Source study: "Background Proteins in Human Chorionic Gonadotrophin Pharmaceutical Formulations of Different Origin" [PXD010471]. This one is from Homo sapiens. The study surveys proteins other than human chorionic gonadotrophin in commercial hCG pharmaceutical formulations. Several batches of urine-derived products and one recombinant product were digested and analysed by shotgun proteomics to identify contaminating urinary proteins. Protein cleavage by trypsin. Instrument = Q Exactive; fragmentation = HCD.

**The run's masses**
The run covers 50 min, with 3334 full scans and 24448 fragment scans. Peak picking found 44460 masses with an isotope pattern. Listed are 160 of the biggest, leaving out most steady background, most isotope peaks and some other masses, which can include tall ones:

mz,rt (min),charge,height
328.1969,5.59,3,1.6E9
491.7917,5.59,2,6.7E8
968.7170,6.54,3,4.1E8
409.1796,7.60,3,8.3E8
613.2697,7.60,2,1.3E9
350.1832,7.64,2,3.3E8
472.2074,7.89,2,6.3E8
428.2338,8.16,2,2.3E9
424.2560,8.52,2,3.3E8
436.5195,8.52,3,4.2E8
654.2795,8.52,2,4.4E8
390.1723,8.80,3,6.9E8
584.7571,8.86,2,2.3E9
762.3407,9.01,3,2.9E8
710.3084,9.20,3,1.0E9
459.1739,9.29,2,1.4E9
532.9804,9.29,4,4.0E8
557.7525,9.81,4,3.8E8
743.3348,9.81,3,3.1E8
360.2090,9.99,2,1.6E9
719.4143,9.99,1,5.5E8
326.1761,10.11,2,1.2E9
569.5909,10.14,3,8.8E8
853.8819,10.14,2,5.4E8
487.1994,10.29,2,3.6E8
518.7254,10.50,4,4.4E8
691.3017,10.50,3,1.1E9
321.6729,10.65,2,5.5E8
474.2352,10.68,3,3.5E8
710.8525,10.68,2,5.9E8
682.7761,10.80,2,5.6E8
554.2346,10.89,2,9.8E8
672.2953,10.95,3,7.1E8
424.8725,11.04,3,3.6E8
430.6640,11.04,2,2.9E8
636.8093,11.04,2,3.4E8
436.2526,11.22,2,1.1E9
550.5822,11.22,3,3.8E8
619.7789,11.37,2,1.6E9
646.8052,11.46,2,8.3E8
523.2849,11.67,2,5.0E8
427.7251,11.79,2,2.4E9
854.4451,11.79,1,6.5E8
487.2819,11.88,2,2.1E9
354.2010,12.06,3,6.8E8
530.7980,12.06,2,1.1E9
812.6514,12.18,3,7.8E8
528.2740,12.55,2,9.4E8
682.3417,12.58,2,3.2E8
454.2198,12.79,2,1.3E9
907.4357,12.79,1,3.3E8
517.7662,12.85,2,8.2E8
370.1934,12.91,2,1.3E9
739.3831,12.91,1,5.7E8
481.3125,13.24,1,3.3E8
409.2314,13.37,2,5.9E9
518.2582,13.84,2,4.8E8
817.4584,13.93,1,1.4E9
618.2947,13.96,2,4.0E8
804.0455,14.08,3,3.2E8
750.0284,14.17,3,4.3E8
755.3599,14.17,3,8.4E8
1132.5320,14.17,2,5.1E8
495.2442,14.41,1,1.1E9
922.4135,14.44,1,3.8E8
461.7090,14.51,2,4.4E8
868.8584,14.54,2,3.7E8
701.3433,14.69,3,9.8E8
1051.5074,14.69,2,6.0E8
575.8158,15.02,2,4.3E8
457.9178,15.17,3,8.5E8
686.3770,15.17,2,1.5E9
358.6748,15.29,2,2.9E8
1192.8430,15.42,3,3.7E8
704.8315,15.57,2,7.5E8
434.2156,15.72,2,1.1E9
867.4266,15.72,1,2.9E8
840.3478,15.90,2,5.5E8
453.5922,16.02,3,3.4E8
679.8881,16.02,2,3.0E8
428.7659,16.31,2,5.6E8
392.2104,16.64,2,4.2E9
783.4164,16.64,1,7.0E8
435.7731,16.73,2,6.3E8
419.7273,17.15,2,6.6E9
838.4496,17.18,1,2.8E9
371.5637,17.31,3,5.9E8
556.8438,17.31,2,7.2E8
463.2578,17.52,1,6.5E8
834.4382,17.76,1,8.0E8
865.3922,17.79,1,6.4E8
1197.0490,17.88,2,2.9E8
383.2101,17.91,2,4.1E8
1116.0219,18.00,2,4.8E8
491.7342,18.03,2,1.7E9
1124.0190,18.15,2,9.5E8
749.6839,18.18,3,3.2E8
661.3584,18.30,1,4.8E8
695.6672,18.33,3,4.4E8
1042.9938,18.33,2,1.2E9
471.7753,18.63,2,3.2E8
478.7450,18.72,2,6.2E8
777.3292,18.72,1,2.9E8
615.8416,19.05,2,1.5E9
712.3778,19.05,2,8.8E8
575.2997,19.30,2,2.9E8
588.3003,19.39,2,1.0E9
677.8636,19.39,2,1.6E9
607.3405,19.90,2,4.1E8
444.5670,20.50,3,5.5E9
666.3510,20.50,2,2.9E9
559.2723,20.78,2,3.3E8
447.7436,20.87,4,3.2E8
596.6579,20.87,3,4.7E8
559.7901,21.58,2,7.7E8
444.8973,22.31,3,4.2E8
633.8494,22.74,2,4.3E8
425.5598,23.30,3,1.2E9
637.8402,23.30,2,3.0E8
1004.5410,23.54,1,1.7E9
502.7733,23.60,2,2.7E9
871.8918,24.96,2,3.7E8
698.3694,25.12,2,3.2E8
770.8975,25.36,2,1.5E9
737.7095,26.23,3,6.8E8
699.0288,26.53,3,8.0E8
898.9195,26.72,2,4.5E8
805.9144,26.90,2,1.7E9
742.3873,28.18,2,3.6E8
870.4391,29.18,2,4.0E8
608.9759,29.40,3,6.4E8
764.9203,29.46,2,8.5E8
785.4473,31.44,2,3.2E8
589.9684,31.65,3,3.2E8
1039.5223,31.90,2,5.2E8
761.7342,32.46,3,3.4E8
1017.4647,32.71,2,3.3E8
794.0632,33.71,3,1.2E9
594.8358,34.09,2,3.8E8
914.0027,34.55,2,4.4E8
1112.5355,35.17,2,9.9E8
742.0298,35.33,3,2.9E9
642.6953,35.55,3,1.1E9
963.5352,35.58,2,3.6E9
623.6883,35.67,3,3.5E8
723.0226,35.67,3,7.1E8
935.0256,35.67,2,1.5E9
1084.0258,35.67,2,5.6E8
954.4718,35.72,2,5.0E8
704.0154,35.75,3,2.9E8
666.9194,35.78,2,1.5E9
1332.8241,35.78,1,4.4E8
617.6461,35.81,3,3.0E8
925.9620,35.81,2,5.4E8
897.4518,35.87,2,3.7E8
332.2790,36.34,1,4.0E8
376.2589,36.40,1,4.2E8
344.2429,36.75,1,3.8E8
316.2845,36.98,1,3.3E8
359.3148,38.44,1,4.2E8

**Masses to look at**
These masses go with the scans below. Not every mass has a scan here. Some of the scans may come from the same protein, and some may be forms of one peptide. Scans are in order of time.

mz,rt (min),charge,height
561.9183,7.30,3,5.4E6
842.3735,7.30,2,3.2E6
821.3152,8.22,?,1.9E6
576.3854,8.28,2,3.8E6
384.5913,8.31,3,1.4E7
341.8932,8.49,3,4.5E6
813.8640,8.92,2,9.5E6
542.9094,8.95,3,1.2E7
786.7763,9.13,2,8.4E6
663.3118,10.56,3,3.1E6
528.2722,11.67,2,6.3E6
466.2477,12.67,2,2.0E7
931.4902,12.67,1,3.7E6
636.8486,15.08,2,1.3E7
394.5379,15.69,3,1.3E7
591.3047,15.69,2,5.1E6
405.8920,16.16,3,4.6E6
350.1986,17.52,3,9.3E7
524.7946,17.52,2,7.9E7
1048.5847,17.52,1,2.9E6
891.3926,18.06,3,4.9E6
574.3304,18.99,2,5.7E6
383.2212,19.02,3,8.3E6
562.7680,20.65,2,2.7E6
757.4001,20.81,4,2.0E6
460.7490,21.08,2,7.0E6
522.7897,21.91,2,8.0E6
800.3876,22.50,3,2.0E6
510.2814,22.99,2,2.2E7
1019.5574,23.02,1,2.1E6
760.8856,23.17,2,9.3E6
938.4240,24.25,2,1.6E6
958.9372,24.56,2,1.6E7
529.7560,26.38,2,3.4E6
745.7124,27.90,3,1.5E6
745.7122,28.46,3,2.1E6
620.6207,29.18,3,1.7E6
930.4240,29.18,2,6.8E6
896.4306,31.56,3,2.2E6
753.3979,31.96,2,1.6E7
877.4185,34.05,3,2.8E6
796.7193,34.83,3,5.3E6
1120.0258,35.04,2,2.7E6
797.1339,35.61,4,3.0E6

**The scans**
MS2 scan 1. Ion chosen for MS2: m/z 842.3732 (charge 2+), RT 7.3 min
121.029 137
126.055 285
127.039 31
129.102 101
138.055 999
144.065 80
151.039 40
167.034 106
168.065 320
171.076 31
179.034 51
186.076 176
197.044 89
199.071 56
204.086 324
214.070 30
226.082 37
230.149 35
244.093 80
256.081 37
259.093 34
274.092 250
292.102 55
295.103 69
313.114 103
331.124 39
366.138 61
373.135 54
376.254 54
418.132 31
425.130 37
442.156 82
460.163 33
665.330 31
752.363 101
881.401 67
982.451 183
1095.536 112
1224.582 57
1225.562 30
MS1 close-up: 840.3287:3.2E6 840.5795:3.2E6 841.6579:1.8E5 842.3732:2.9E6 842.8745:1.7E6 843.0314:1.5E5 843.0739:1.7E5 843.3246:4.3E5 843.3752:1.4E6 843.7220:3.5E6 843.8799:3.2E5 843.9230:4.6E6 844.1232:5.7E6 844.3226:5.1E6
What each peak is: y1-H2O+ at 129.102, b2-H2O+ at 199.071, b3-H2O+ at 313.114, b3+ at 331.124, int(NEE) at 373.135, y3+ at 376.254, b4-H2O+ at 442.156, b4+ at 460.163, y5+ at 665.330, y6+ at 752.363, y7+ at 881.401, y8+ at 982.451, y9+ at 1095.536, y10+ at 1224.582
Matches:
1. ESNEELTESC(cam)ETKK (confident)

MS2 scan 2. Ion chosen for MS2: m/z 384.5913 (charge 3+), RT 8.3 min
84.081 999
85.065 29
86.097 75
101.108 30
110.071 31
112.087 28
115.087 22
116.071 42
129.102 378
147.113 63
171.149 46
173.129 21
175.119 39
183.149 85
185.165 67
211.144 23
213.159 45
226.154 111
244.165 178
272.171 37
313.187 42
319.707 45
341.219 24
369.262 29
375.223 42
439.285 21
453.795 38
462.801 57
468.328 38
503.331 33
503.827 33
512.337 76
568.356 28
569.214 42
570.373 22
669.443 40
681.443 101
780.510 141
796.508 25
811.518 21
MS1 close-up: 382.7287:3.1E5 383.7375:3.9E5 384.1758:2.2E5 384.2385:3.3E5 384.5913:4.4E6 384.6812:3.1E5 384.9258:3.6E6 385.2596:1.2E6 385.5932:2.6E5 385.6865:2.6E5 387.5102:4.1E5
What each peak is: immonium K-NH3 at 84.081, immonium L/I at 86.097, a1+ at 101.108, immonium R-NH3 at 112.087, y1-H2O+ at 129.102, y1+ at 147.113, b2-NH3+ at 211.144, y2-H2O+ at 226.154, y2+ at 244.165, int(PSK) at 313.187, int(LVR) at 369.262, y8-H2O++ at 453.795, y8++ at 462.801, int(VLVR) at 468.328, b9++ at 503.331, y9-NH3++ at 503.827, y9++ at 512.337, b7+ at 780.510, y7+ at 811.518
Matches:
1. KVLVRPSKPK (confident)

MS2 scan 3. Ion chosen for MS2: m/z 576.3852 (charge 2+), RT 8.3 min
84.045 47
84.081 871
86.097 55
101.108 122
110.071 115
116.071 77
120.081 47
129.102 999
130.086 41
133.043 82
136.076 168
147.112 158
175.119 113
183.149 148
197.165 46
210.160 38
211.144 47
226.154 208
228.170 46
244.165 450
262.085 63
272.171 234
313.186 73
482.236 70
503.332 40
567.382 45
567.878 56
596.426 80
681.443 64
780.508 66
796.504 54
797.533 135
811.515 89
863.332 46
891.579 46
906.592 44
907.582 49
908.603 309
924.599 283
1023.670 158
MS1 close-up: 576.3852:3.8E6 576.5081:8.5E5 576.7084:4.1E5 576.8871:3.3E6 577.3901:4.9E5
Same neutral mass as scan 2, in a different charge state and at about the same time. Recurring here: scan 2's b7+, b9++, y1+, y2+ and y7+.
What each peak is: immonium K-NH3 at 84.081, immonium L/I at 86.097, a1+ at 101.108, y1-H2O+ at 129.102, y1-NH3+ at 130.086, y1+ at 147.112, b2-H2O+ at 210.160, b2-NH3+ at 211.144, y2-H2O+ at 226.154, b2+ at 228.170, y2+ at 244.165, int(PSK) at 313.186, b9++ at 503.332, parent-H2O++ at 567.382, b5+ at 596.426, b7+ at 780.508, y7+ at 811.515, b8-NH3+ at 891.579, y8-H2O+ at 906.592, b8+ at 908.603, y8+ at 924.599, y9+ at 1023.670
Matches:
1. KVLVRPSKPK (confident)

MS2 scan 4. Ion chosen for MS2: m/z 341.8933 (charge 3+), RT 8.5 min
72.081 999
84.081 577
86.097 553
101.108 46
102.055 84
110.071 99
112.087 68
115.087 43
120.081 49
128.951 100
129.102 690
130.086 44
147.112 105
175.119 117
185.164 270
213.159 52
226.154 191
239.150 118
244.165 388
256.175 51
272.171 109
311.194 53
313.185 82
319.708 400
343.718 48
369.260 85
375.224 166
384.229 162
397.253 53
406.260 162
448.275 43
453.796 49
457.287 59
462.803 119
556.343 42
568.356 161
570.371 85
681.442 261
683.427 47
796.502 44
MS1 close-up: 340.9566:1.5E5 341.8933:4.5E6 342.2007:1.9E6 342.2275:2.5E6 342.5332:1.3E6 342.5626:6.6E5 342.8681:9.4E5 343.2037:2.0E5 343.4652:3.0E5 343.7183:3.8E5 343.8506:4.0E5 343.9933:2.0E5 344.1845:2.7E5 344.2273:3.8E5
Compared with scan 2, this peptide measures about 128.09 Da lighter. Shared peaks include scan 2's y1+, y2+ and y8++.
What each peak is: immonium V at 72.081, immonium K-NH3 at 84.081, immonium L/I at 86.097, immonium K at 101.108, immonium R-NH3 at 112.087, y1-H2O+ at 129.102, y1-NH3+ at 130.086, y1+ at 147.112, a2+ at 185.164, b2+ at 213.159, b4-NH3++ at 226.154, y2+ at 244.165, int(VR) at 256.175, int(PSK) at 313.185, int(LVR) at 369.260, y7-H2O++ at 397.253, y7++ at 406.260, y8-H2O++ at 453.796, y8++ at 462.803, y5+ at 556.343
Matches:
1. VLVRPSKPK (confident)

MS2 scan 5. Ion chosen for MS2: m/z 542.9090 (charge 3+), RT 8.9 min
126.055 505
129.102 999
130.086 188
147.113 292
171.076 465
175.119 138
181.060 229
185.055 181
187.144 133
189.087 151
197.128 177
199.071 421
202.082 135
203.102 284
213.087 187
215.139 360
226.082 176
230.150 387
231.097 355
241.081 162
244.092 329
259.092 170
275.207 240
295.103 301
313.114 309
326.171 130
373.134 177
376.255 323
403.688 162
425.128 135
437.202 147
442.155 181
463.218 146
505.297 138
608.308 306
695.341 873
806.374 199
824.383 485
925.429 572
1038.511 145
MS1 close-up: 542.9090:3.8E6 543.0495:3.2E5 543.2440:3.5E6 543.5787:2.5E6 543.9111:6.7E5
Compared with scan 1, this peptide measures about 57.03 Da lighter. The peaks in common include scan 1's y3+. Moved by the same mass: scan 1's y5+ to 608.308, y6+ to 695.341, y7+ to 824.383, y8+ to 925.429, y9+ to 1038.511.
What each peak is: y1-H2O+ at 129.102, y1-NH3+ at 130.086, y1+ at 147.113, int(LT-CO) at 187.144, a2+ at 189.087, int(LT-H2O) at 197.128, b2-H2O+ at 199.071, int(SN) at 202.082, int(TE-CO) at 203.102, int(TE-H2O) at 213.087, int(LT) at 215.139, int(NE-H2O) at 226.082, int(TK) at 230.150, int(TE) at 231.097, int(EE-H2O) at 241.081, int(NE) at 244.092, int(EE) at 259.092, y2+ at 275.207, b3-H2O+ at 313.114, int(NEE) at 373.134, y3+ at 376.255, y7-H2O++ at 403.688, b4-H2O+ at 442.155, y8++ at 463.218, y4+ at 505.297, y5+ at 608.308, y6+ at 695.341, y7-H2O+ at 806.374, y7+ at 824.383, y8+ at 925.429, y9+ at 1038.511
Matches:
1. ESNEELTESCETKK (confident)

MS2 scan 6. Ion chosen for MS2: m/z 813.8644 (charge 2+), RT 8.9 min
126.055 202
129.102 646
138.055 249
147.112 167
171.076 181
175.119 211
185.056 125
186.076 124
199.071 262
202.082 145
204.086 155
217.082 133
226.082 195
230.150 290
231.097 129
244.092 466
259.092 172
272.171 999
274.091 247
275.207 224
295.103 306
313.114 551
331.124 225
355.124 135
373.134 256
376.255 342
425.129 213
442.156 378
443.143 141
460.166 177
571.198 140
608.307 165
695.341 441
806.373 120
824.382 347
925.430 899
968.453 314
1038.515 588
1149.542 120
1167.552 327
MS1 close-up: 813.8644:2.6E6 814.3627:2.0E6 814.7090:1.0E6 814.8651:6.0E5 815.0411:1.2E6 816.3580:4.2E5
The same neutral mass as scan 5, at another charge and at about the same time. Shared peaks include scan 5's y1+, y2+, y3+, y5+, y6+, y7+, y8+ and y9+.
What each peak is: y1-H2O+ at 129.102, y1+ at 147.112, b2-H2O+ at 199.071, int(SN) at 202.082, b2+ at 217.082, int(NE-H2O) at 226.082, int(TK) at 230.150, int(TE) at 231.097, int(NE) at 244.092, int(EE) at 259.092, y2+ at 275.207, b3-H2O+ at 313.114, b3+ at 331.124, int(NEE-H2O) at 355.124, int(NEE) at 373.134, y3+ at 376.255, b4-H2O+ at 442.156, b4-NH3+ at 443.143, b4+ at 460.166, b5-H2O+ at 571.198, y5+ at 608.307, y6+ at 695.341, y7-H2O+ at 806.373, y7+ at 824.382, y8+ at 925.430, y9+ at 1038.515, y10-H2O+ at 1149.542, y10+ at 1167.552
Matches:
1. ESNEELTESCETKK (confident)

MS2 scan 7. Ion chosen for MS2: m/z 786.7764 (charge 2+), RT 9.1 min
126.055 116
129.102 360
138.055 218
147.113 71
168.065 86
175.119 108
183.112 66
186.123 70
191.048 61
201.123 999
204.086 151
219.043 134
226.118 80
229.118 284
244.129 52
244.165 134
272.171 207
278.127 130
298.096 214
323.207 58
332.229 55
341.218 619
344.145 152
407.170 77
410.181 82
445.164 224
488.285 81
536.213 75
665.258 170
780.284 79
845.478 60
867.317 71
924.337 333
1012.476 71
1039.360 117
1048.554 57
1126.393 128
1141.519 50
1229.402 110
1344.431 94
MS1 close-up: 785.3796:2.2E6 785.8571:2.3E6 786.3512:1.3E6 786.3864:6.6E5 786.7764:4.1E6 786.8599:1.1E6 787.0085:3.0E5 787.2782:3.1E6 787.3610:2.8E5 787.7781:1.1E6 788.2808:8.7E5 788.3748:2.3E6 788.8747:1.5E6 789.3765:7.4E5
What each peak is: y1+ at 175.119, int(CS) at 191.048, a2+ at 201.123, int(DC) at 219.043, b2+ at 229.118, y2+ at 278.127, b3+ at 344.145, y3+ at 407.170, y4+ at 536.213, y5+ at 665.258, y6+ at 780.284, y7+ at 867.317, y8+ at 924.337, y9+ at 1039.360, y10+ at 1126.393, y11+ at 1229.402, y12+ at 1344.431
Matches:
1. DLDCSDGSDEEECR (confident)

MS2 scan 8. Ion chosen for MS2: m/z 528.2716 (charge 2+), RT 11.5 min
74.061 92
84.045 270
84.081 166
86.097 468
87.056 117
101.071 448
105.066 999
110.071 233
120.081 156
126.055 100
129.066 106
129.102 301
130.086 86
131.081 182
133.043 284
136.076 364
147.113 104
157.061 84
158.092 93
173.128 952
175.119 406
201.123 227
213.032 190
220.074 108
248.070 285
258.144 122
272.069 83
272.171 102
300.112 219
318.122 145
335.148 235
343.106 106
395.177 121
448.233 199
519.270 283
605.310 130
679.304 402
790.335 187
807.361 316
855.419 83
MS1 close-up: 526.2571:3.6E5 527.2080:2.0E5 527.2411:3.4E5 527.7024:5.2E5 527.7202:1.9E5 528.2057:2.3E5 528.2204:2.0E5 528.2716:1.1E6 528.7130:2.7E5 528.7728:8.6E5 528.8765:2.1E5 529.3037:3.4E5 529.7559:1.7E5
What each peak is: immonium T at 74.061, immonium Q-NH3 at 84.045, immonium K-NH3 at 84.081, immonium L/I at 86.097, immonium Q at 101.071, immonium F at 120.081, y1-H2O+ at 129.102, y1-NH3+ at 130.086, y1+ at 147.113, a2+ at 173.128, b2+ at 201.123, y2-NH3+ at 258.144, parent-H2O++ at 519.270, y8+ at 855.419
Matches:
1. SLTSSTGFQK (possible)

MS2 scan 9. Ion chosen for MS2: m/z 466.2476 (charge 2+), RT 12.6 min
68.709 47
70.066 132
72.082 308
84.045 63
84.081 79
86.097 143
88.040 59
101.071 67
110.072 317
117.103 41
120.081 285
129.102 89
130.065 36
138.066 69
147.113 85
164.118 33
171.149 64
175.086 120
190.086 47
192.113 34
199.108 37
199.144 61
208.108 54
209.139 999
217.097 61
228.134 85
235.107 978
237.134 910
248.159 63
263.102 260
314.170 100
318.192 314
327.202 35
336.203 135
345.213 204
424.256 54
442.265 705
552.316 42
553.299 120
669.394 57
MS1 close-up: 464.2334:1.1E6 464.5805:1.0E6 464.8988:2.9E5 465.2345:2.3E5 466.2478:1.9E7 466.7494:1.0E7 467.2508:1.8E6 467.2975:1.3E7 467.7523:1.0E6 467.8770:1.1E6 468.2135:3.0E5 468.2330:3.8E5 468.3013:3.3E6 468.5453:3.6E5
What each peak is: immonium P at 70.066, immonium V at 72.082, immonium Q-NH3 at 84.045, immonium K-NH3 at 84.081, a1+ at 88.040, immonium Q at 101.071, immonium F at 120.081, y1-H2O+ at 129.102, y1+ at 147.113, int(PT) at 199.108, int(VQ) at 228.134, a2+ at 235.107, y2+ at 248.159, b2+ at 263.102, y3-H2O+ at 327.202, y3+ at 345.213, y4-H2O+ at 424.256, y4+ at 442.265, y5-H2O+ at 552.316, y5-NH3+ at 553.299, y6+ at 669.394
Matches:
1. DFVQPPTK (confident)

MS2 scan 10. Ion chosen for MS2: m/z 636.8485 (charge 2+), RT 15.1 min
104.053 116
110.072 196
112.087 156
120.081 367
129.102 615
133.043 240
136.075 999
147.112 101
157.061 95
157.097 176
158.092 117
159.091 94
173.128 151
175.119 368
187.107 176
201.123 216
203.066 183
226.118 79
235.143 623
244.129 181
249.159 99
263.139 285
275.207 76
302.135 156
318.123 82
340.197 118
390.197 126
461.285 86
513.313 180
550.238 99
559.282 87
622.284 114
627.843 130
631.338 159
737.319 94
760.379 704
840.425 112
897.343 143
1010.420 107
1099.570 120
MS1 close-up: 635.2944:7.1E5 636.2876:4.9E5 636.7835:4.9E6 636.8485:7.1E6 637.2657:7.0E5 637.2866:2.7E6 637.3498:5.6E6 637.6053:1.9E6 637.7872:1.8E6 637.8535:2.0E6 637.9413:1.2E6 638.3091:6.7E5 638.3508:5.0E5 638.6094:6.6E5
What each peak is: immonium R-NH3 at 112.087, a2+ at 129.102, immonium C(cam) at 133.043, b2+ at 157.097, y1-NH3+ at 158.092, y1+ at 175.119, b3-H2O+ at 226.118, b3+ at 244.129, y2-NH3+ at 318.123, b5+ at 513.313, y5+ at 550.238, parent-H2O++ at 627.843, y7+ at 760.379, y10-NH3+ at 1099.570
Matches:
1. GVSLRPIGASC(cam)R (probable)

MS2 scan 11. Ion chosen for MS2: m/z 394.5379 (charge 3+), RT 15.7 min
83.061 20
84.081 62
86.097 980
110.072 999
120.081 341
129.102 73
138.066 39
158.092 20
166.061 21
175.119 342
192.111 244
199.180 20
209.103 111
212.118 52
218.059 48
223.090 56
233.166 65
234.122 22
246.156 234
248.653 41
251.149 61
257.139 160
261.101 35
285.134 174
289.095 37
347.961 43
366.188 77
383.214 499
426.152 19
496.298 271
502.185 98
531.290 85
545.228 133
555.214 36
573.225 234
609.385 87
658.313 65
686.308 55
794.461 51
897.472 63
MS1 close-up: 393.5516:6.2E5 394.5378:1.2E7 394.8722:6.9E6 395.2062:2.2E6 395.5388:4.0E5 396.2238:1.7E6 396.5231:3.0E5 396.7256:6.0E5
What each peak is: immonium L/I at 86.097, immonium H at 110.072, immonium F at 120.081, y1-NH3+ at 158.092, y1+ at 175.119, y3++ at 192.111, int(HA) at 209.103, int(CGG) at 218.059, b4++ at 223.090, y2+ at 246.156, y4++ at 248.653, int(IH) at 251.149, a2+ at 257.139, b2+ at 285.134, int(CGGA) at 289.095, y3-NH3+ at 366.188, y3+ at 383.214, y4+ at 496.298, b5+ at 502.185, a6+ at 545.228, b6-H2O+ at 555.214, b6+ at 573.225, y5+ at 609.385, a7+ at 658.313, b7+ at 686.308, y8+ at 794.461, y9+ at 897.472
Matches:
1. HFCGGALIHAR (confident)

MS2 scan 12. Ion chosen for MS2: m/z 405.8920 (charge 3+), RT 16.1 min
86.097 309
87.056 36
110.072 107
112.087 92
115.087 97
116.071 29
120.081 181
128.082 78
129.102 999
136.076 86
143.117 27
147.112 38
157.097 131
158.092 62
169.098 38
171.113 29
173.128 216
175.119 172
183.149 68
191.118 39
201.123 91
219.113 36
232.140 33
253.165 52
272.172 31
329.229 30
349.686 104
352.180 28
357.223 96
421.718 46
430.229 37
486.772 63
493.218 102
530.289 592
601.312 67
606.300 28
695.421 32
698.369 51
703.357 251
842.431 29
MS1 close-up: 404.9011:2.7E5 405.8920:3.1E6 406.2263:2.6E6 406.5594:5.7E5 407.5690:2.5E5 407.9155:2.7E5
Compared with scan 10, this peptide measures about 57.03 Da lighter. Recurring here: scan 10's b2+ and y1+. Shifted by that mass: scan 10's y5+ to 493.218, y7+ to 703.357.
What each peak is: immonium L/I at 86.097, immonium R-NH3 at 112.087, a2+ at 129.102, int(IG-CO) at 143.117, b2+ at 157.097, y1-NH3+ at 158.092, int(IG) at 171.113, int(SL-CO) at 173.128, y1+ at 175.119, int(SL) at 201.123, y7++ at 352.180, int(SLR) at 357.223, y8-NH3++ at 421.718, y8++ at 430.229, y9++ at 486.772, y5+ at 493.218, y10++ at 530.289, y6+ at 606.300, y7+ at 703.357, y8-NH3+ at 842.431
Matches:
1. GVSLRPIGASCR (confident)

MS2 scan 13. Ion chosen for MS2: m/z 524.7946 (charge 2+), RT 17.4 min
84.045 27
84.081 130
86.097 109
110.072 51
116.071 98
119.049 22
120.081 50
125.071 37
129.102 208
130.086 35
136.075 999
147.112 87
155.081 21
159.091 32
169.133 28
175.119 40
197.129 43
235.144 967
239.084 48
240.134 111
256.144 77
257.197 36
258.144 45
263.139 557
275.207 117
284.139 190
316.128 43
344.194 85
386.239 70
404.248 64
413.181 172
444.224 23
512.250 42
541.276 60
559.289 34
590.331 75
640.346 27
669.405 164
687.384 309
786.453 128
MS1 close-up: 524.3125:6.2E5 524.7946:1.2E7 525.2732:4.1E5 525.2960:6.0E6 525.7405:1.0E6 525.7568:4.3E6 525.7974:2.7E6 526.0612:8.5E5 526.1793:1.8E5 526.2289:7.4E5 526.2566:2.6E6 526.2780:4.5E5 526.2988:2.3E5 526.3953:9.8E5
What each peak is: immonium E-H2O at 84.045, immonium K-NH3 at 84.081, y1-H2O+ at 129.102, y1-NH3+ at 130.086, immonium Y at 136.075, y1+ at 147.112, immonium W at 159.091, int(VP-CO) at 169.133, int(VP) at 197.129, a2+ at 235.144, int(EK-H2O) at 240.134, int(PW-CO) at 256.144, y2-H2O+ at 257.197, int(EK) at 258.144, b2+ at 263.139, y2+ at 275.207, int(PW) at 284.139, int(WE) at 316.128, y5++ at 344.194, y3-H2O+ at 386.239, y3+ at 404.248, int(PWE) at 413.181, int(WEK) at 444.224, int(VPWE) at 512.250, int(PWEK) at 541.276, y4+ at 590.331, y5+ at 687.384, y6+ at 786.453
Matches:
1. YVVPWEKK (confident)

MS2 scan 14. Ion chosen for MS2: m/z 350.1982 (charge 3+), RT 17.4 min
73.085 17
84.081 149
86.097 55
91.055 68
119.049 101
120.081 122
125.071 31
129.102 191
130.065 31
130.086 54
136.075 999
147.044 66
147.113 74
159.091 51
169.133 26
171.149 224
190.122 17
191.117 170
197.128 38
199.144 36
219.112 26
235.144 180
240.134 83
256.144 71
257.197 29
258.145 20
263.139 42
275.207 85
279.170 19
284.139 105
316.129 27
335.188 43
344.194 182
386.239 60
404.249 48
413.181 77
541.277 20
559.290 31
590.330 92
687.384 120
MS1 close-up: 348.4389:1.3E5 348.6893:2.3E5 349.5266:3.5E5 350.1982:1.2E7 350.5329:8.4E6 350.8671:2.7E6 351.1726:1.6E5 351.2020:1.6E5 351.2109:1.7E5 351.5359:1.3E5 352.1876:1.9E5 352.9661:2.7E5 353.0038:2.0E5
The same neutral mass as scan 13, in a different charge state and at about the same time. The peaks in common include scan 13's b2+, y1+, y2+, y3+, y4+, y5+ and y5++.
What each peak is: immonium K-NH3 at 84.081, y1-H2O+ at 129.102, y1-NH3+ at 130.086, immonium Y at 136.075, y1+ at 147.113, immonium W at 159.091, int(VP-CO) at 169.133, int(VV-CO) at 171.149, int(VP) at 197.128, int(VV) at 199.144, a2+ at 235.144, int(EK-H2O) at 240.134, int(PW-CO) at 256.144, y2-H2O+ at 257.197, int(EK) at 258.145, b2+ at 263.139, y2+ at 275.207, int(PW) at 284.139, int(WE) at 316.129, y5-H2O++ at 335.188, y5++ at 344.194, y3-H2O+ at 386.239, y3+ at 404.249, int(PWE) at 413.181, int(PWEK) at 541.277, y4+ at 590.330, y5+ at 687.384
Matches:
1. YVVPWEKK (confident)

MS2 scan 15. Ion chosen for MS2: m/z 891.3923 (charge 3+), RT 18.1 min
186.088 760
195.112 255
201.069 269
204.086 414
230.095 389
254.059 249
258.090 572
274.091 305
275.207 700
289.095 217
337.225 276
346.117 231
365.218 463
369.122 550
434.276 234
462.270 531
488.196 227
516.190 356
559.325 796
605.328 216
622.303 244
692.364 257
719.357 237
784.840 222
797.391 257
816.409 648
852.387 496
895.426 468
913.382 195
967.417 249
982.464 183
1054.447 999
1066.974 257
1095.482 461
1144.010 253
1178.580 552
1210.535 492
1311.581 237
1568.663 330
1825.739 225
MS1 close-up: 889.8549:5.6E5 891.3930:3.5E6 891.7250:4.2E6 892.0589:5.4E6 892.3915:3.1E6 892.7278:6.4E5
What each peak is: y2+ at 275.207, b2+ at 289.095, int(PPGL) at 365.218, b3-NH3+ at 369.122, int(PPPGL) at 462.270, int(PPPPGL) at 559.325, y6+ at 605.328, int(PPGLPC(cam)) at 622.303, y7+ at 692.364, y15++ at 784.840, y8+ at 852.387, y17++ at 913.382, y9+ at 967.417, y10+ at 1054.447, y21++ at 1095.482, y22++ at 1144.010, y12+ at 1210.535, y13+ at 1311.581, y15+ at 1568.663, y17+ at 1825.739
Matches:
1. QC(cam)PPPPGLPC(cam)PC(cam)TGVSDC(cam)SGGTDKK (confident)

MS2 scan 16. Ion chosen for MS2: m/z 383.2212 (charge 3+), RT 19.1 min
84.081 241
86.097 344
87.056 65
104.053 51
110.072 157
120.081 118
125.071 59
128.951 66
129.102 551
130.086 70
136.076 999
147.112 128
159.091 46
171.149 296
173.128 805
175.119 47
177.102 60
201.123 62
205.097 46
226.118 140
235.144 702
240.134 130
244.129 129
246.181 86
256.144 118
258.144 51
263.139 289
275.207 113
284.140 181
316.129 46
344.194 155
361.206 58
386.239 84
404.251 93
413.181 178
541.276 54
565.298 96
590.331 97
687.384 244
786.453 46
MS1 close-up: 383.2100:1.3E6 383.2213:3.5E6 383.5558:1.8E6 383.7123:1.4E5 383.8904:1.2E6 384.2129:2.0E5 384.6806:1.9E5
Compared with scan 13, the neutral mass is about 99.07 Da heavier. Recurring here: scan 13's y1+, y2+, y3+, y4+, y5+, y5++ and y6+.
What each peak is: immonium K-NH3 at 84.081, y1-H2O+ at 129.102, y1-NH3+ at 130.086, immonium Y at 136.076, y1+ at 147.112, immonium W at 159.091, a2+ at 235.144, int(EK-H2O) at 240.134, int(PW-CO) at 256.144, int(EK) at 258.144, b2+ at 263.139, y2+ at 275.207, int(PW) at 284.140, int(WE) at 316.129, y5++ at 344.194, y3-H2O+ at 386.239, y3+ at 404.251, int(PWE) at 413.181, int(PWEK) at 541.276, y4+ at 590.331, y5+ at 687.384, y6+ at 786.453
Matches:
1. VYVVPWEKK (confident)

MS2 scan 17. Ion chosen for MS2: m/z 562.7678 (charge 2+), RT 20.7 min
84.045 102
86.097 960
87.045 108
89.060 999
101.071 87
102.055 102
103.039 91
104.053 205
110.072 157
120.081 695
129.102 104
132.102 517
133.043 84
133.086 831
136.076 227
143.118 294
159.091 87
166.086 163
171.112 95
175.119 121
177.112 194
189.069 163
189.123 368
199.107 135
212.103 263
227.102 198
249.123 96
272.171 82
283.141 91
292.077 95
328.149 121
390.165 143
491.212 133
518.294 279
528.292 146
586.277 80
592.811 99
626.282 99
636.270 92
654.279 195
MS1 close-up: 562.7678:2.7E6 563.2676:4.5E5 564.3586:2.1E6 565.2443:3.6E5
What each peak is: immonium E-H2O at 84.045, immonium L/I at 86.097, immonium E at 102.055, y1+ at 132.102, immonium Y at 136.076, a2+ at 171.112, y2+ at 189.123, b2+ at 199.107, int(PNA) at 283.141, b3+ at 328.149, int(PEY) at 390.165, b4+ at 491.212, a5+ at 626.282, b5-H2O+ at 636.270, b5+ at 654.279
Matches:
1. TPEYYPNAGL (confident)

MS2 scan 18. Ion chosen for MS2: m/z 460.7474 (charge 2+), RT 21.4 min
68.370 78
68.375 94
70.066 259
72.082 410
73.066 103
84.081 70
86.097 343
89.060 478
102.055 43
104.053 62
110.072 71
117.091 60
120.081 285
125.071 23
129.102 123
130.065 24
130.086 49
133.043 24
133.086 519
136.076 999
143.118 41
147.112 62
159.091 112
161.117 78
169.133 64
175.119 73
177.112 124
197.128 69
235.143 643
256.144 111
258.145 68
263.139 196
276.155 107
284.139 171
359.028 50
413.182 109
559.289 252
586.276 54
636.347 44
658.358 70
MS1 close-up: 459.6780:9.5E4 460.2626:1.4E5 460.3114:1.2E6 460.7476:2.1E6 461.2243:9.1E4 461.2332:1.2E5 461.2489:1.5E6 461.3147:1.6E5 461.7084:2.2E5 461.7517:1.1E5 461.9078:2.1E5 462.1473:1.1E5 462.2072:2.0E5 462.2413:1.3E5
Compared with scan 14, the neutral mass is about 128.09 Da lighter. Recurring here: scan 14's b2+ and y1+. Moved by the same mass: scan 14's y3+ to 276.155 (y2+ here), y5+ to 559.289 (y4+ here).
What each peak is: immonium P at 70.066, immonium V at 72.082, immonium K-NH3 at 84.081, immonium E at 102.055, y1-H2O+ at 129.102, y1-NH3+ at 130.086, immonium Y at 136.076, y1+ at 147.112, immonium W at 159.091, int(VP-CO) at 169.133, int(VP) at 197.128, a2+ at 235.143, int(PW-CO) at 256.144, y2-H2O+ at 258.145, b2+ at 263.139, y2+ at 276.155, int(PW) at 284.139, int(PWE) at 413.182, y4+ at 559.289, y5+ at 658.358
Matches:
1. YVVPWEK (probable)

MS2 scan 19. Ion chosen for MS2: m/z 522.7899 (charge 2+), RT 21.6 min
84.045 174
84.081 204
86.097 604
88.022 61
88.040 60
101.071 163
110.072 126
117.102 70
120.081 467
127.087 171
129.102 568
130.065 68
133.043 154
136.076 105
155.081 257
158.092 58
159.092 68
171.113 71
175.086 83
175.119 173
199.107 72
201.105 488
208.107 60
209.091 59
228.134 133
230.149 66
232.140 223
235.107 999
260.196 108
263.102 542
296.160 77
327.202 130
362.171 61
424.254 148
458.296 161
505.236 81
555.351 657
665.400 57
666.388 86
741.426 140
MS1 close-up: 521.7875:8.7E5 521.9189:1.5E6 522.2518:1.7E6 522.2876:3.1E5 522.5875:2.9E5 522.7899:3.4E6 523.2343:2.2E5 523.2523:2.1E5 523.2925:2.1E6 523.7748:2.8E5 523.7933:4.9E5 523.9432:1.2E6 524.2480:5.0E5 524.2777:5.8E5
Relative to scan 9, this peptide measures about 113.08 Da heavier. The peaks in common include scan 9's b2+. Moved by the same mass: that scan's y1+ to 260.196 (y2+ here), y3+ to 458.296 (y4+ here), y4+ to 555.351 (y5+ here).
What each peak is: immonium Q-NH3 at 84.045, immonium K-NH3 at 84.081, immonium L/I at 86.097, a1+ at 88.040, immonium Q at 101.071, immonium F at 120.081, int(PT-CO) at 171.113, int(PT) at 199.107, int(VQ) at 228.134, int(TK) at 230.149, a2+ at 235.107, y2+ at 260.196, b2+ at 263.102, int(PPT) at 296.160, int(PTK) at 327.202, b3+ at 362.171, int(PPTK) at 424.254, y4+ at 458.296, y5+ at 555.351, y6-H2O+ at 665.400
Matches:
1. DFVQPPTKI (confident)

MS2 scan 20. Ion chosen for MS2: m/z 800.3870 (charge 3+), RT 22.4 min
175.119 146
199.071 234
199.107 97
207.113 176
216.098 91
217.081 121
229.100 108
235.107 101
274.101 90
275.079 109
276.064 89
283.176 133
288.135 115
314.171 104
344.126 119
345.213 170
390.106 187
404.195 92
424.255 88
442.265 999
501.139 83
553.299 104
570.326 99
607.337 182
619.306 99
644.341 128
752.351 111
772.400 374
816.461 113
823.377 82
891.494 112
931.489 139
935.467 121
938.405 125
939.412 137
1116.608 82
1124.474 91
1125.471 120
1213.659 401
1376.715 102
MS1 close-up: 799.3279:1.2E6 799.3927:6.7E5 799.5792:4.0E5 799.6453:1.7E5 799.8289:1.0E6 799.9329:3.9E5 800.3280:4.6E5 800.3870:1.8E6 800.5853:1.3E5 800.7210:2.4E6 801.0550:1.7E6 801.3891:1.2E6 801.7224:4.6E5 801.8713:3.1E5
What each peak is: int(PT) at 199.107, int(SF-CO) at 207.113, int(SQ) at 216.098, int(SF) at 235.107, int(NC(cam)) at 275.079, int(C(cam)D) at 276.064, int(PGK) at 283.176, b3-H2O+ at 288.135, y3+ at 345.213, int(NC(cam)D) at 390.106, y4-H2O+ at 424.255, y4+ at 442.265, y5-NH3+ at 553.299, y5+ at 570.326, y11++ at 607.337, int(PGKDFV) at 644.341, y7+ at 816.461, y8+ at 931.489, y10+ at 1116.608, y11+ at 1213.659, y12+ at 1376.715
Matches:
1. ASFSQNC(cam)DIYPGKDFVQPPTK (probable)

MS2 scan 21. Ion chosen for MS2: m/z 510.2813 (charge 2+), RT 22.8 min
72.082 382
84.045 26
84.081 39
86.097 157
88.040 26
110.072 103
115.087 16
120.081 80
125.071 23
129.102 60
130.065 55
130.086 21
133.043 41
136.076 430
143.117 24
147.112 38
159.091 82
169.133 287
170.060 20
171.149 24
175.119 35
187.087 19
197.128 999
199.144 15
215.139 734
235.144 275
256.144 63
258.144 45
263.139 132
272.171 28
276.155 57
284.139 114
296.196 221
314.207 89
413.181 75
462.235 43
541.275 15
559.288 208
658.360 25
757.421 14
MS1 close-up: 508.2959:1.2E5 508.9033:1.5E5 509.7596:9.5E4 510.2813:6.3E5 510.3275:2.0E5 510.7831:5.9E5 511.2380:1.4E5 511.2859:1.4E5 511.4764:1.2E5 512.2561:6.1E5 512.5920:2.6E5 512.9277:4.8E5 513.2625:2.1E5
Relative to scan 18, the neutral mass is about 99.07 Da heavier. Recurring here: scan 18's y1+, y2+, y4+ and y5+.
What each peak is: immonium V at 72.082, immonium E-H2O at 84.045, immonium K-NH3 at 84.081, y1-H2O+ at 129.102, y1-NH3+ at 130.086, immonium Y at 136.076, y1+ at 147.112, immonium W at 159.091, a2+ at 235.144, y2-H2O+ at 258.144, b2+ at 263.139, y2+ at 276.155, int(VVP) at 296.196, int(PWE) at 413.181, y3+ at 462.235, y4-H2O+ at 541.275, y4+ at 559.288, y5+ at 658.360, y6+ at 757.421
Matches:
1. VYVVPWEK (probable)

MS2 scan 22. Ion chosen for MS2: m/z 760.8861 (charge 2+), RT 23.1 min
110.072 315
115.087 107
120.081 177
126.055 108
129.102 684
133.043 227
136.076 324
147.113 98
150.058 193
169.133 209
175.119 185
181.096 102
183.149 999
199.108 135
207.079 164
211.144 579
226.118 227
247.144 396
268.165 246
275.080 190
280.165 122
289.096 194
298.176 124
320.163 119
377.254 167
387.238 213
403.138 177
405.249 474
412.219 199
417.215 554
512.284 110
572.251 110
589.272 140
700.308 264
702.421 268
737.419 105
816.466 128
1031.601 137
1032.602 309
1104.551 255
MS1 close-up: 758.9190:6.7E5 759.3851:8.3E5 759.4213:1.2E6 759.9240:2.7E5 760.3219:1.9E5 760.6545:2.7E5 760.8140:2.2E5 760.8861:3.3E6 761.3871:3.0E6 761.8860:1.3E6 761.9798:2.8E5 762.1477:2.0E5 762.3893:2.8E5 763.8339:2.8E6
What each peak is: immonium C(cam) at 133.043, immonium Y at 136.076, y1+ at 150.058, y2+ at 207.079, int(PLG) at 268.165, int(PTV-H2O) at 280.165, int(PTV) at 298.176, y3+ at 320.163, a3+ at 377.254, b3-H2O+ at 387.238, int(NC(cam)Q) at 403.138, b3+ at 405.249, int(PTVN) at 412.219, y4+ at 417.215, int(PTVNC(cam)) at 572.251, int(PTVNC(cam)Q) at 700.308, b6+ at 702.421, b7+ at 816.466, b9+ at 1104.551
Matches:
1. KIYPTVNC(cam)QPLGM (confident)

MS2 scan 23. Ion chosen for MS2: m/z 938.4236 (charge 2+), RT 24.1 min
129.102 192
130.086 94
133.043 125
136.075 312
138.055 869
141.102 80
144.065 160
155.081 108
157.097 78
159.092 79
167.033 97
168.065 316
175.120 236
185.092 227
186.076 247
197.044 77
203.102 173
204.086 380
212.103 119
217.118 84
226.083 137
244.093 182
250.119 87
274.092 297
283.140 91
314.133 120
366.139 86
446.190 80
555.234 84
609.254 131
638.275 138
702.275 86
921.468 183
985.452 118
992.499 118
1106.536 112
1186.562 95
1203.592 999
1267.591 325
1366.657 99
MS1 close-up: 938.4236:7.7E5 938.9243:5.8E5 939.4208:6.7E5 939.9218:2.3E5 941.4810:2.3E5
What each peak is: immonium Y at 136.075, y1+ at 175.120, b2-H2O+ at 185.092, b2+ at 203.102, int(PNA) at 283.140, b3-H2O+ at 314.133, b4+ at 446.190, y4+ at 555.234, b5+ at 609.254, y5-CH4SO+ at 638.275, y5+ at 702.275, y8-CH4SO+ at 921.468, y8+ at 985.452, y9-CH4SO+ at 992.499, y10-CH4SO+ at 1106.536, y11-CH4SO+ at 1203.592, y11+ at 1267.591, y12-CH4SO+ at 1366.657
Matches:
1. TTENYPNAGLIM(ox)NYCR (probable)

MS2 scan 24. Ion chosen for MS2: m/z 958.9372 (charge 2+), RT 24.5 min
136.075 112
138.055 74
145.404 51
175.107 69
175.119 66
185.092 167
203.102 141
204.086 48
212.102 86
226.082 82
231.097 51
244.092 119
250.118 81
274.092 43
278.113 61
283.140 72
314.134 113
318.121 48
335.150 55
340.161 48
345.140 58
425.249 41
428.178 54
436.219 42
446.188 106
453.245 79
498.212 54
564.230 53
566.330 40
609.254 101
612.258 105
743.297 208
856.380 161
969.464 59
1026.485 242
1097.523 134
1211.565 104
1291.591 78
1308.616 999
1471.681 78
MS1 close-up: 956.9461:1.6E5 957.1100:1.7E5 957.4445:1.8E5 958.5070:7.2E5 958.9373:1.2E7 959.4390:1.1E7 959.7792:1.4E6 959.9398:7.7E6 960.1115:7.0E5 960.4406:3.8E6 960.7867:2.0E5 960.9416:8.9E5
Relative to scan 23, this peptide measures about 41.03 Da heavier. The peaks in common include that scan's b2+, b4+, b5+ and y1+. Shifted by that mass: that scan's y5+ to 743.297, y8+ to 1026.485, y11+ to 1308.616.
What each peak is: immonium Y at 136.075, a2+ at 175.107, y1+ at 175.119, b2-H2O+ at 185.092, b2+ at 203.102, int(PN) at 212.102, int(EN-H2O) at 226.082, int(TE) at 231.097, int(EN) at 244.092, int(NY-CO) at 250.118, int(NY) at 278.113, int(PNA) at 283.140, b3-H2O+ at 314.134, y2-NH3+ at 318.121, y2+ at 335.150, int(PNAG) at 340.161, int(TEN) at 345.140, b4-H2O+ at 428.178, b4+ at 446.188, int(PNAGL) at 453.245, y3+ at 498.212, int(PNAGLI) at 566.330, b5+ at 609.254, y4+ at 612.258, y5+ at 743.297, y6+ at 856.380, y7+ at 969.464, y8+ at 1026.485, y9+ at 1097.523, y10+ at 1211.565, y11-NH3+ at 1291.591, y11+ at 1308.616, y12+ at 1471.681
Matches:
1. TTENYPNAGLIMNYC(cam)R (confident)

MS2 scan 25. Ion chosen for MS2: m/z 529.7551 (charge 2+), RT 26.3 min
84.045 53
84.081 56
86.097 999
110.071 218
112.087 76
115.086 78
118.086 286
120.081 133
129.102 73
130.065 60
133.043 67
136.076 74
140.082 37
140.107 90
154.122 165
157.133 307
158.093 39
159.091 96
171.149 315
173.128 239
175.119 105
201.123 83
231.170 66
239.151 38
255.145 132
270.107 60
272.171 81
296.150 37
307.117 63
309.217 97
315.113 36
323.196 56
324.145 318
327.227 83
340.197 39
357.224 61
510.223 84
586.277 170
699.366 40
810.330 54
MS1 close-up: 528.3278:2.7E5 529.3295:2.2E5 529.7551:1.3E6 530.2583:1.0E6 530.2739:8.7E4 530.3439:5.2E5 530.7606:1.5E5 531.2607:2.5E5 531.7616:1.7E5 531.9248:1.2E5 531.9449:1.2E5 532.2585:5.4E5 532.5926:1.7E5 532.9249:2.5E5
What each peak is: immonium L/I at 86.097, immonium H at 110.071, y1+ at 118.086, immonium W at 159.091, int(SL-CO) at 173.128, int(SL) at 201.123, y2+ at 231.170, a2+ at 296.150, b2+ at 324.145, b3+ at 510.223, b7-H2O+ at 810.330
Matches:
1. WHWSSGSLV (confident)

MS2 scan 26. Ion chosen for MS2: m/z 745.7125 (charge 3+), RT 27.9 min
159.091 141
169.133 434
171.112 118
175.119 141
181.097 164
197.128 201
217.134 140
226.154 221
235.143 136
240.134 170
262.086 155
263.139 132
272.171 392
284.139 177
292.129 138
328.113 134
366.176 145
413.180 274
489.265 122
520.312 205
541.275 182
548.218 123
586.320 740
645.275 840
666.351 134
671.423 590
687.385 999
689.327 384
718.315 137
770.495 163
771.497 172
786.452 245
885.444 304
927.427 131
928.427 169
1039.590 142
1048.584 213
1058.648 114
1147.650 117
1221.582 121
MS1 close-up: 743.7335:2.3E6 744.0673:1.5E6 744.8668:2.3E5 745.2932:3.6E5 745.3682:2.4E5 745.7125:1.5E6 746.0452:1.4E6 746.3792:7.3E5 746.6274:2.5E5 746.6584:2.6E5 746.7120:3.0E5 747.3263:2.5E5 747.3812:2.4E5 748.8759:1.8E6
What each peak is: immonium W at 159.091, b2+ at 171.112, y5+ at 687.385, y6+ at 786.452, y8+ at 1048.584, y9+ at 1147.650
Matches:
1. LGQSLDC(cam)NAEVYVVPWEKK (probable)

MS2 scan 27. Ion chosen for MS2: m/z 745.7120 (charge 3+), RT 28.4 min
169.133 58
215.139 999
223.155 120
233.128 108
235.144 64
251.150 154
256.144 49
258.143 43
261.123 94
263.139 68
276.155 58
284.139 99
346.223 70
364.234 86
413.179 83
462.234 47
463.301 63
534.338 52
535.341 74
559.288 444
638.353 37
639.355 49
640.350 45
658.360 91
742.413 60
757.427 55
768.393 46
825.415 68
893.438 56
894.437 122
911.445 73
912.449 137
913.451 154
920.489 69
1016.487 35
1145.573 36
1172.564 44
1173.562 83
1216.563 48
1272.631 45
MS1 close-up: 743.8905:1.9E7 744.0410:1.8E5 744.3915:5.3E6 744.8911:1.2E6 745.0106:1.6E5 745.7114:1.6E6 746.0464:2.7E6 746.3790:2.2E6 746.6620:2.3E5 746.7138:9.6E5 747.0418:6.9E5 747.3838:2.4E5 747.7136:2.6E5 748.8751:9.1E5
Relative to scan 21, the neutral mass is about 1215.57 Da heavier. Shared peaks include scan 21's y2+, y3+, y4+, y5+ and y6+.
What each peak is: y2-H2O+ at 258.143, y2+ at 276.155, int(PWE) at 413.179, y3+ at 462.234, y4+ at 559.288, y5-H2O+ at 640.350, y5+ at 658.360, b7+ at 742.413, y6+ at 757.427, y7+ at 920.489, b9+ at 1016.487, b11+ at 1216.563
Matches:
1. KLGQSLDC(cam)NAEVYVVPWEK (confident)

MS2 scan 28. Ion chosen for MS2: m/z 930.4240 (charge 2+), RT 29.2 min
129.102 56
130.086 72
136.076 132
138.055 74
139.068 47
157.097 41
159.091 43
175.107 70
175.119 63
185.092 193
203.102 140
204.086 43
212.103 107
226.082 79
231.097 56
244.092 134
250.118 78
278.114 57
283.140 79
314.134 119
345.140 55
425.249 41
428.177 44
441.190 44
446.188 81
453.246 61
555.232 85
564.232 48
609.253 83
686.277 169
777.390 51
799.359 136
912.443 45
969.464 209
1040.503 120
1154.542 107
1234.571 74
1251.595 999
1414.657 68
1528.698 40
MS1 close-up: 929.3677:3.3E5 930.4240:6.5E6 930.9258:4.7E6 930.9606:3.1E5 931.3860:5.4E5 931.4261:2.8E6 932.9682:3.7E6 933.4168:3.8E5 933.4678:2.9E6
Against scan 24, the neutral mass is about 57.03 Da lighter. Shared peaks include scan 24's b2+, b4+, b5+ and y1+. Shifted by that mass: scan 24's y3+ to 441.190, y4+ to 555.232, y5+ to 686.277, y6+ to 799.359, y7+ to 912.443.
What each peak is: immonium Y at 136.076, a2+ at 175.107, y1+ at 175.119, b2-H2O+ at 185.092, b2+ at 203.102, int(PN) at 212.103, int(EN-H2O) at 226.082, int(TE) at 231.097, int(EN) at 244.092, int(NY-CO) at 250.118, int(NY) at 278.114, int(PNA) at 283.140, b3-H2O+ at 314.134, int(TEN) at 345.140, b4-H2O+ at 428.177, y3+ at 441.190, b4+ at 446.188, int(PNAGL) at 453.246, y4+ at 555.232, b5+ at 609.253, y5+ at 686.277, y6+ at 799.359, y7+ at 912.443, y8+ at 969.464, y9+ at 1040.503, y10+ at 1154.542, y11-NH3+ at 1234.571, y11+ at 1251.595, y12+ at 1414.657, y13+ at 1528.698
Matches:
1. TTENYPNAGLIMNYCR (confident)

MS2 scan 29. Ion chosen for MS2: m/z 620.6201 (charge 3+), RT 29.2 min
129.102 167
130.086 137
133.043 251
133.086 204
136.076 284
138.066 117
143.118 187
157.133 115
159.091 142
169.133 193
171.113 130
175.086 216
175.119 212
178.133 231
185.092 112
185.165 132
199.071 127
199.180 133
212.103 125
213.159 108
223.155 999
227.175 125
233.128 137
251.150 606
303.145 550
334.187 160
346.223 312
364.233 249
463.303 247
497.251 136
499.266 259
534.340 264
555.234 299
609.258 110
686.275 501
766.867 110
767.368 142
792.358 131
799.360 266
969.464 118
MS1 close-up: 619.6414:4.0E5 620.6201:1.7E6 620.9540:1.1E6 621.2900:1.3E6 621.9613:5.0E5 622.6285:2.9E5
Same neutral mass as scan 28, at another charge and at about the same time. The peaks in common include scan 28's b5+, y1+, y4+, y5+, y6+ and y8+.
What each peak is: immonium Y at 136.076, y1+ at 175.119, b2-H2O+ at 185.092, y4+ at 555.234, b5+ at 609.258, y5+ at 686.275, y6+ at 799.360, y8+ at 969.464
Matches:
1. TTENYPNAGLIMNYCR (probable)

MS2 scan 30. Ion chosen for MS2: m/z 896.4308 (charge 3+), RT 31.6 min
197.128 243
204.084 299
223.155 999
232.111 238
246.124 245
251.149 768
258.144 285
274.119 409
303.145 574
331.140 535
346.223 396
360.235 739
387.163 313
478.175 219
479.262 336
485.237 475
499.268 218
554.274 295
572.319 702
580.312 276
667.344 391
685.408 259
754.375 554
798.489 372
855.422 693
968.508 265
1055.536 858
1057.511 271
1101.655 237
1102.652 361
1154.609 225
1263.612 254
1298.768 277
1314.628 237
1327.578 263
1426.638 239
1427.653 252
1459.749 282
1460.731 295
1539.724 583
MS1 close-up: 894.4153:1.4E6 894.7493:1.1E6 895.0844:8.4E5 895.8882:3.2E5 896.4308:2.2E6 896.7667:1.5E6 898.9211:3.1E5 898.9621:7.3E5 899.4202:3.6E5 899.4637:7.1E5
What each peak is: a2+ at 246.124, y2-NH3+ at 258.144, b2+ at 274.119, a3+ at 303.145, b3+ at 331.140, int(PGYC(cam)) at 478.175, y4+ at 479.262, int(PSSVN) at 485.237, b6-H2O+ at 554.274, y5+ at 580.312, y6+ at 667.344, y7+ at 754.375, y8+ at 855.422, y9+ at 968.508, y10+ at 1055.536, y11+ at 1154.609, y12+ at 1314.628
Matches:
1. SWGIGAPSSVNPGYC(cam)VSLTSSTGFQK (probable)

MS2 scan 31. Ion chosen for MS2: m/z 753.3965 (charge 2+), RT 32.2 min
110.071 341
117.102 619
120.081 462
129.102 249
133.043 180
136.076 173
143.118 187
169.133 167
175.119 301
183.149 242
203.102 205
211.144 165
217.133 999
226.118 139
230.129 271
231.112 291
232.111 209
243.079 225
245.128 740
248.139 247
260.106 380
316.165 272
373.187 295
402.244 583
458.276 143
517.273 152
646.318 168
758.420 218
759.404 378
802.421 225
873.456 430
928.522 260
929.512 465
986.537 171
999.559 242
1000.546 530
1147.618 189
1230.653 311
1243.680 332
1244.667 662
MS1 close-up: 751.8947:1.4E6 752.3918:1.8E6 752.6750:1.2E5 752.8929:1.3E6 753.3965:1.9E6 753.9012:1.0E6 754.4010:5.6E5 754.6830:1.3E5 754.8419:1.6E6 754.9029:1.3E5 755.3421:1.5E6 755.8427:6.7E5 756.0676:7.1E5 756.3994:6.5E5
What each peak is: immonium F at 120.081, y1+ at 175.119, a2+ at 248.139, b3+ at 373.187, y7+ at 802.421, y8+ at 873.456, y9+ at 986.537, y11+ at 1230.653
Matches:
1. QFPFLASIQNQGR (confident)

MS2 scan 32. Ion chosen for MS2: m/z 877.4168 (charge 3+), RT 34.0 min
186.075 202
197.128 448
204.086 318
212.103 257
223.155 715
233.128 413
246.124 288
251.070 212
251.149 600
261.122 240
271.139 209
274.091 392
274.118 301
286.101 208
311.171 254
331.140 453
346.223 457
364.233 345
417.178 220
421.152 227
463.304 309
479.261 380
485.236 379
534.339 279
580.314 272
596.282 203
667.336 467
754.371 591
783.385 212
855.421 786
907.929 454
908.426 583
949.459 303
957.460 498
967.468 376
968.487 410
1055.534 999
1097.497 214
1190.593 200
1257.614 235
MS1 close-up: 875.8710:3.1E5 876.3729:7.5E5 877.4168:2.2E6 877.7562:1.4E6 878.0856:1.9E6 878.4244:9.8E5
Compared with scan 30, this peptide measures about 57.04 Da lighter. Shared peaks include scan 30's b2+, b3+, y4+, y6+, y7+, y8+ and y10+. Shifted by that mass: scan 30's y12+ to 1257.614.
What each peak is: a2+ at 246.124, b2+ at 274.118, int(VNP) at 311.171, b3+ at 331.140, int(PGYC) at 421.152, y4+ at 479.261, int(PSSVN) at 485.236, y6+ at 667.336, y7+ at 754.371, y8+ at 855.421, y10+ at 1055.534, y12+ at 1257.614
Matches:
1. SWGIGAPSSVNPGYCVSLTSSTGFQK (probable)

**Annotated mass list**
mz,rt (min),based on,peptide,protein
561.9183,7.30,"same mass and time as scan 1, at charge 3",ESNEELTESC(cam)ETKK,KNG1
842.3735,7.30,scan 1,ESNEELTESC(cam)ETKK,KNG1
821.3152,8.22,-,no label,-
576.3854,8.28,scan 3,KVLVRPSKPK,CLMP
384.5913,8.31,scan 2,KVLVRPSKPK,CLMP
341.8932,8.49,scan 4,VLVRPSKPK,CLMP
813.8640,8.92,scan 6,ESNEELTESCETKK,KNG1
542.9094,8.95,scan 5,ESNEELTESCETKK,KNG1
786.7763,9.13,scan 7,DLDCSDGSDEEECR,CD320
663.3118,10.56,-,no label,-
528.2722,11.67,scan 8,SLTSSTGFQK (only a guess),"REG1A, if the peptide is right"
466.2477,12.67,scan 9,DFVQPPTK,KNG1
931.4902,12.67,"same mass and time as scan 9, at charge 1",DFVQPPTK,KNG1
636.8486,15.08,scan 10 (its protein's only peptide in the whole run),GVSLRPIGASC(cam)R,LEAP2 (rests on one peptide)
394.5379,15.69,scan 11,HFCGGALIHAR,AZU1
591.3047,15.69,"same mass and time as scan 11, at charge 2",HFCGGALIHAR,AZU1
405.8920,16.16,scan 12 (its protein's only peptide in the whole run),GVSLRPIGASCR,LEAP2 (rests on one peptide)
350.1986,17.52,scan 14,YVVPWEKK,KNG1
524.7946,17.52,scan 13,YVVPWEKK,KNG1
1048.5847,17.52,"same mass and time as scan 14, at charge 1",YVVPWEKK,KNG1
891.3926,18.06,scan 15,QC(cam)PPPPGLPC(cam)PC(cam)TGVSDC(cam)SGGTDKK,CD320
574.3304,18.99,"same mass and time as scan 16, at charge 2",VYVVPWEKK,KNG1
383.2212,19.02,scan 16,VYVVPWEKK,KNG1
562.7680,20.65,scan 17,TPEYYPNAGL,LPA
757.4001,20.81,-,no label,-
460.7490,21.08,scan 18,YVVPWEK,KNG1
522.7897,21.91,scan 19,DFVQPPTKI,KNG1
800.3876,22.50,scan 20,ASFSQNC(cam)DIYPGKDFVQPPTK,KNG1
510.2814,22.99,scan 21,VYVVPWEK,KNG1
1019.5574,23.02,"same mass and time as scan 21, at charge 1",VYVVPWEK,KNG1
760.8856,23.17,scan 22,KIYPTVNC(cam)QPLGM,KNG1
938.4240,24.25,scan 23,TTENYPNAGLIM(ox)NYCR,LPA
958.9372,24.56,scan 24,TTENYPNAGLIMNYC(cam)R,LPA
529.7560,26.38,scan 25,WHWSSGSLV,REG1A (or a close relative)
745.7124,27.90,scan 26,LGQSLDC(cam)NAEVYVVPWEKK,KNG1
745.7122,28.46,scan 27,KLGQSLDC(cam)NAEVYVVPWEK,KNG1
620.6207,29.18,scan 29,TTENYPNAGLIMNYCR,LPA
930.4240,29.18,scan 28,TTENYPNAGLIMNYCR,LPA
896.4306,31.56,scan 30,SWGIGAPSSVNPGYC(cam)VSLTSSTGFQK,REG1A
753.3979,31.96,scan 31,QFPFLASIQNQGR,AZU1
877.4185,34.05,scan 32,SWGIGAPSSVNPGYCVSLTSSTGFQK,REG1A
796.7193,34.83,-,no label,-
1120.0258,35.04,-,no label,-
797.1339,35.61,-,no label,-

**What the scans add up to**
- Scans 1, 5, 6, 9, 13, 14, 16, 18, 19, 20, 21, 22, 26 and 27: 11 peptides of Kininogen-1 (KNG1, P01042). These scans cover residues 242-263 and 331-375 of its 644 residues.
- Scans 2, 3 and 4: 2 peptides of CXADR-like membrane protein (CLMP, Q9H6B4). These scans cover residues 127-136 of its 373 residues.
- Scans 7 and 15: 2 peptides of CD320 antigen (CD320, Q9NPF0). These scans cover residues 77-90 and 99-123 of its 282 residues.
- Scans 11 and 31: 2 peptides of Azurocidin (AZU1, P20160). These scans cover residues 37-60 of its 251 residues.
- Scans 17, 23, 24, 28 and 29: 2 peptides of Apolipoprotein(a) (LPA, P08519). These scans cover residues 63-78 and 177-186 of its 2040 residues.
- Scans 25, 30 and 32: 2 peptides of Lithostathine-1-alpha (REG1A, P05451). These scans cover residues 111-119 and 123-148 of its 166 residues. 1 of the peptides could also come from a close relative. Scan 8 may belong here too.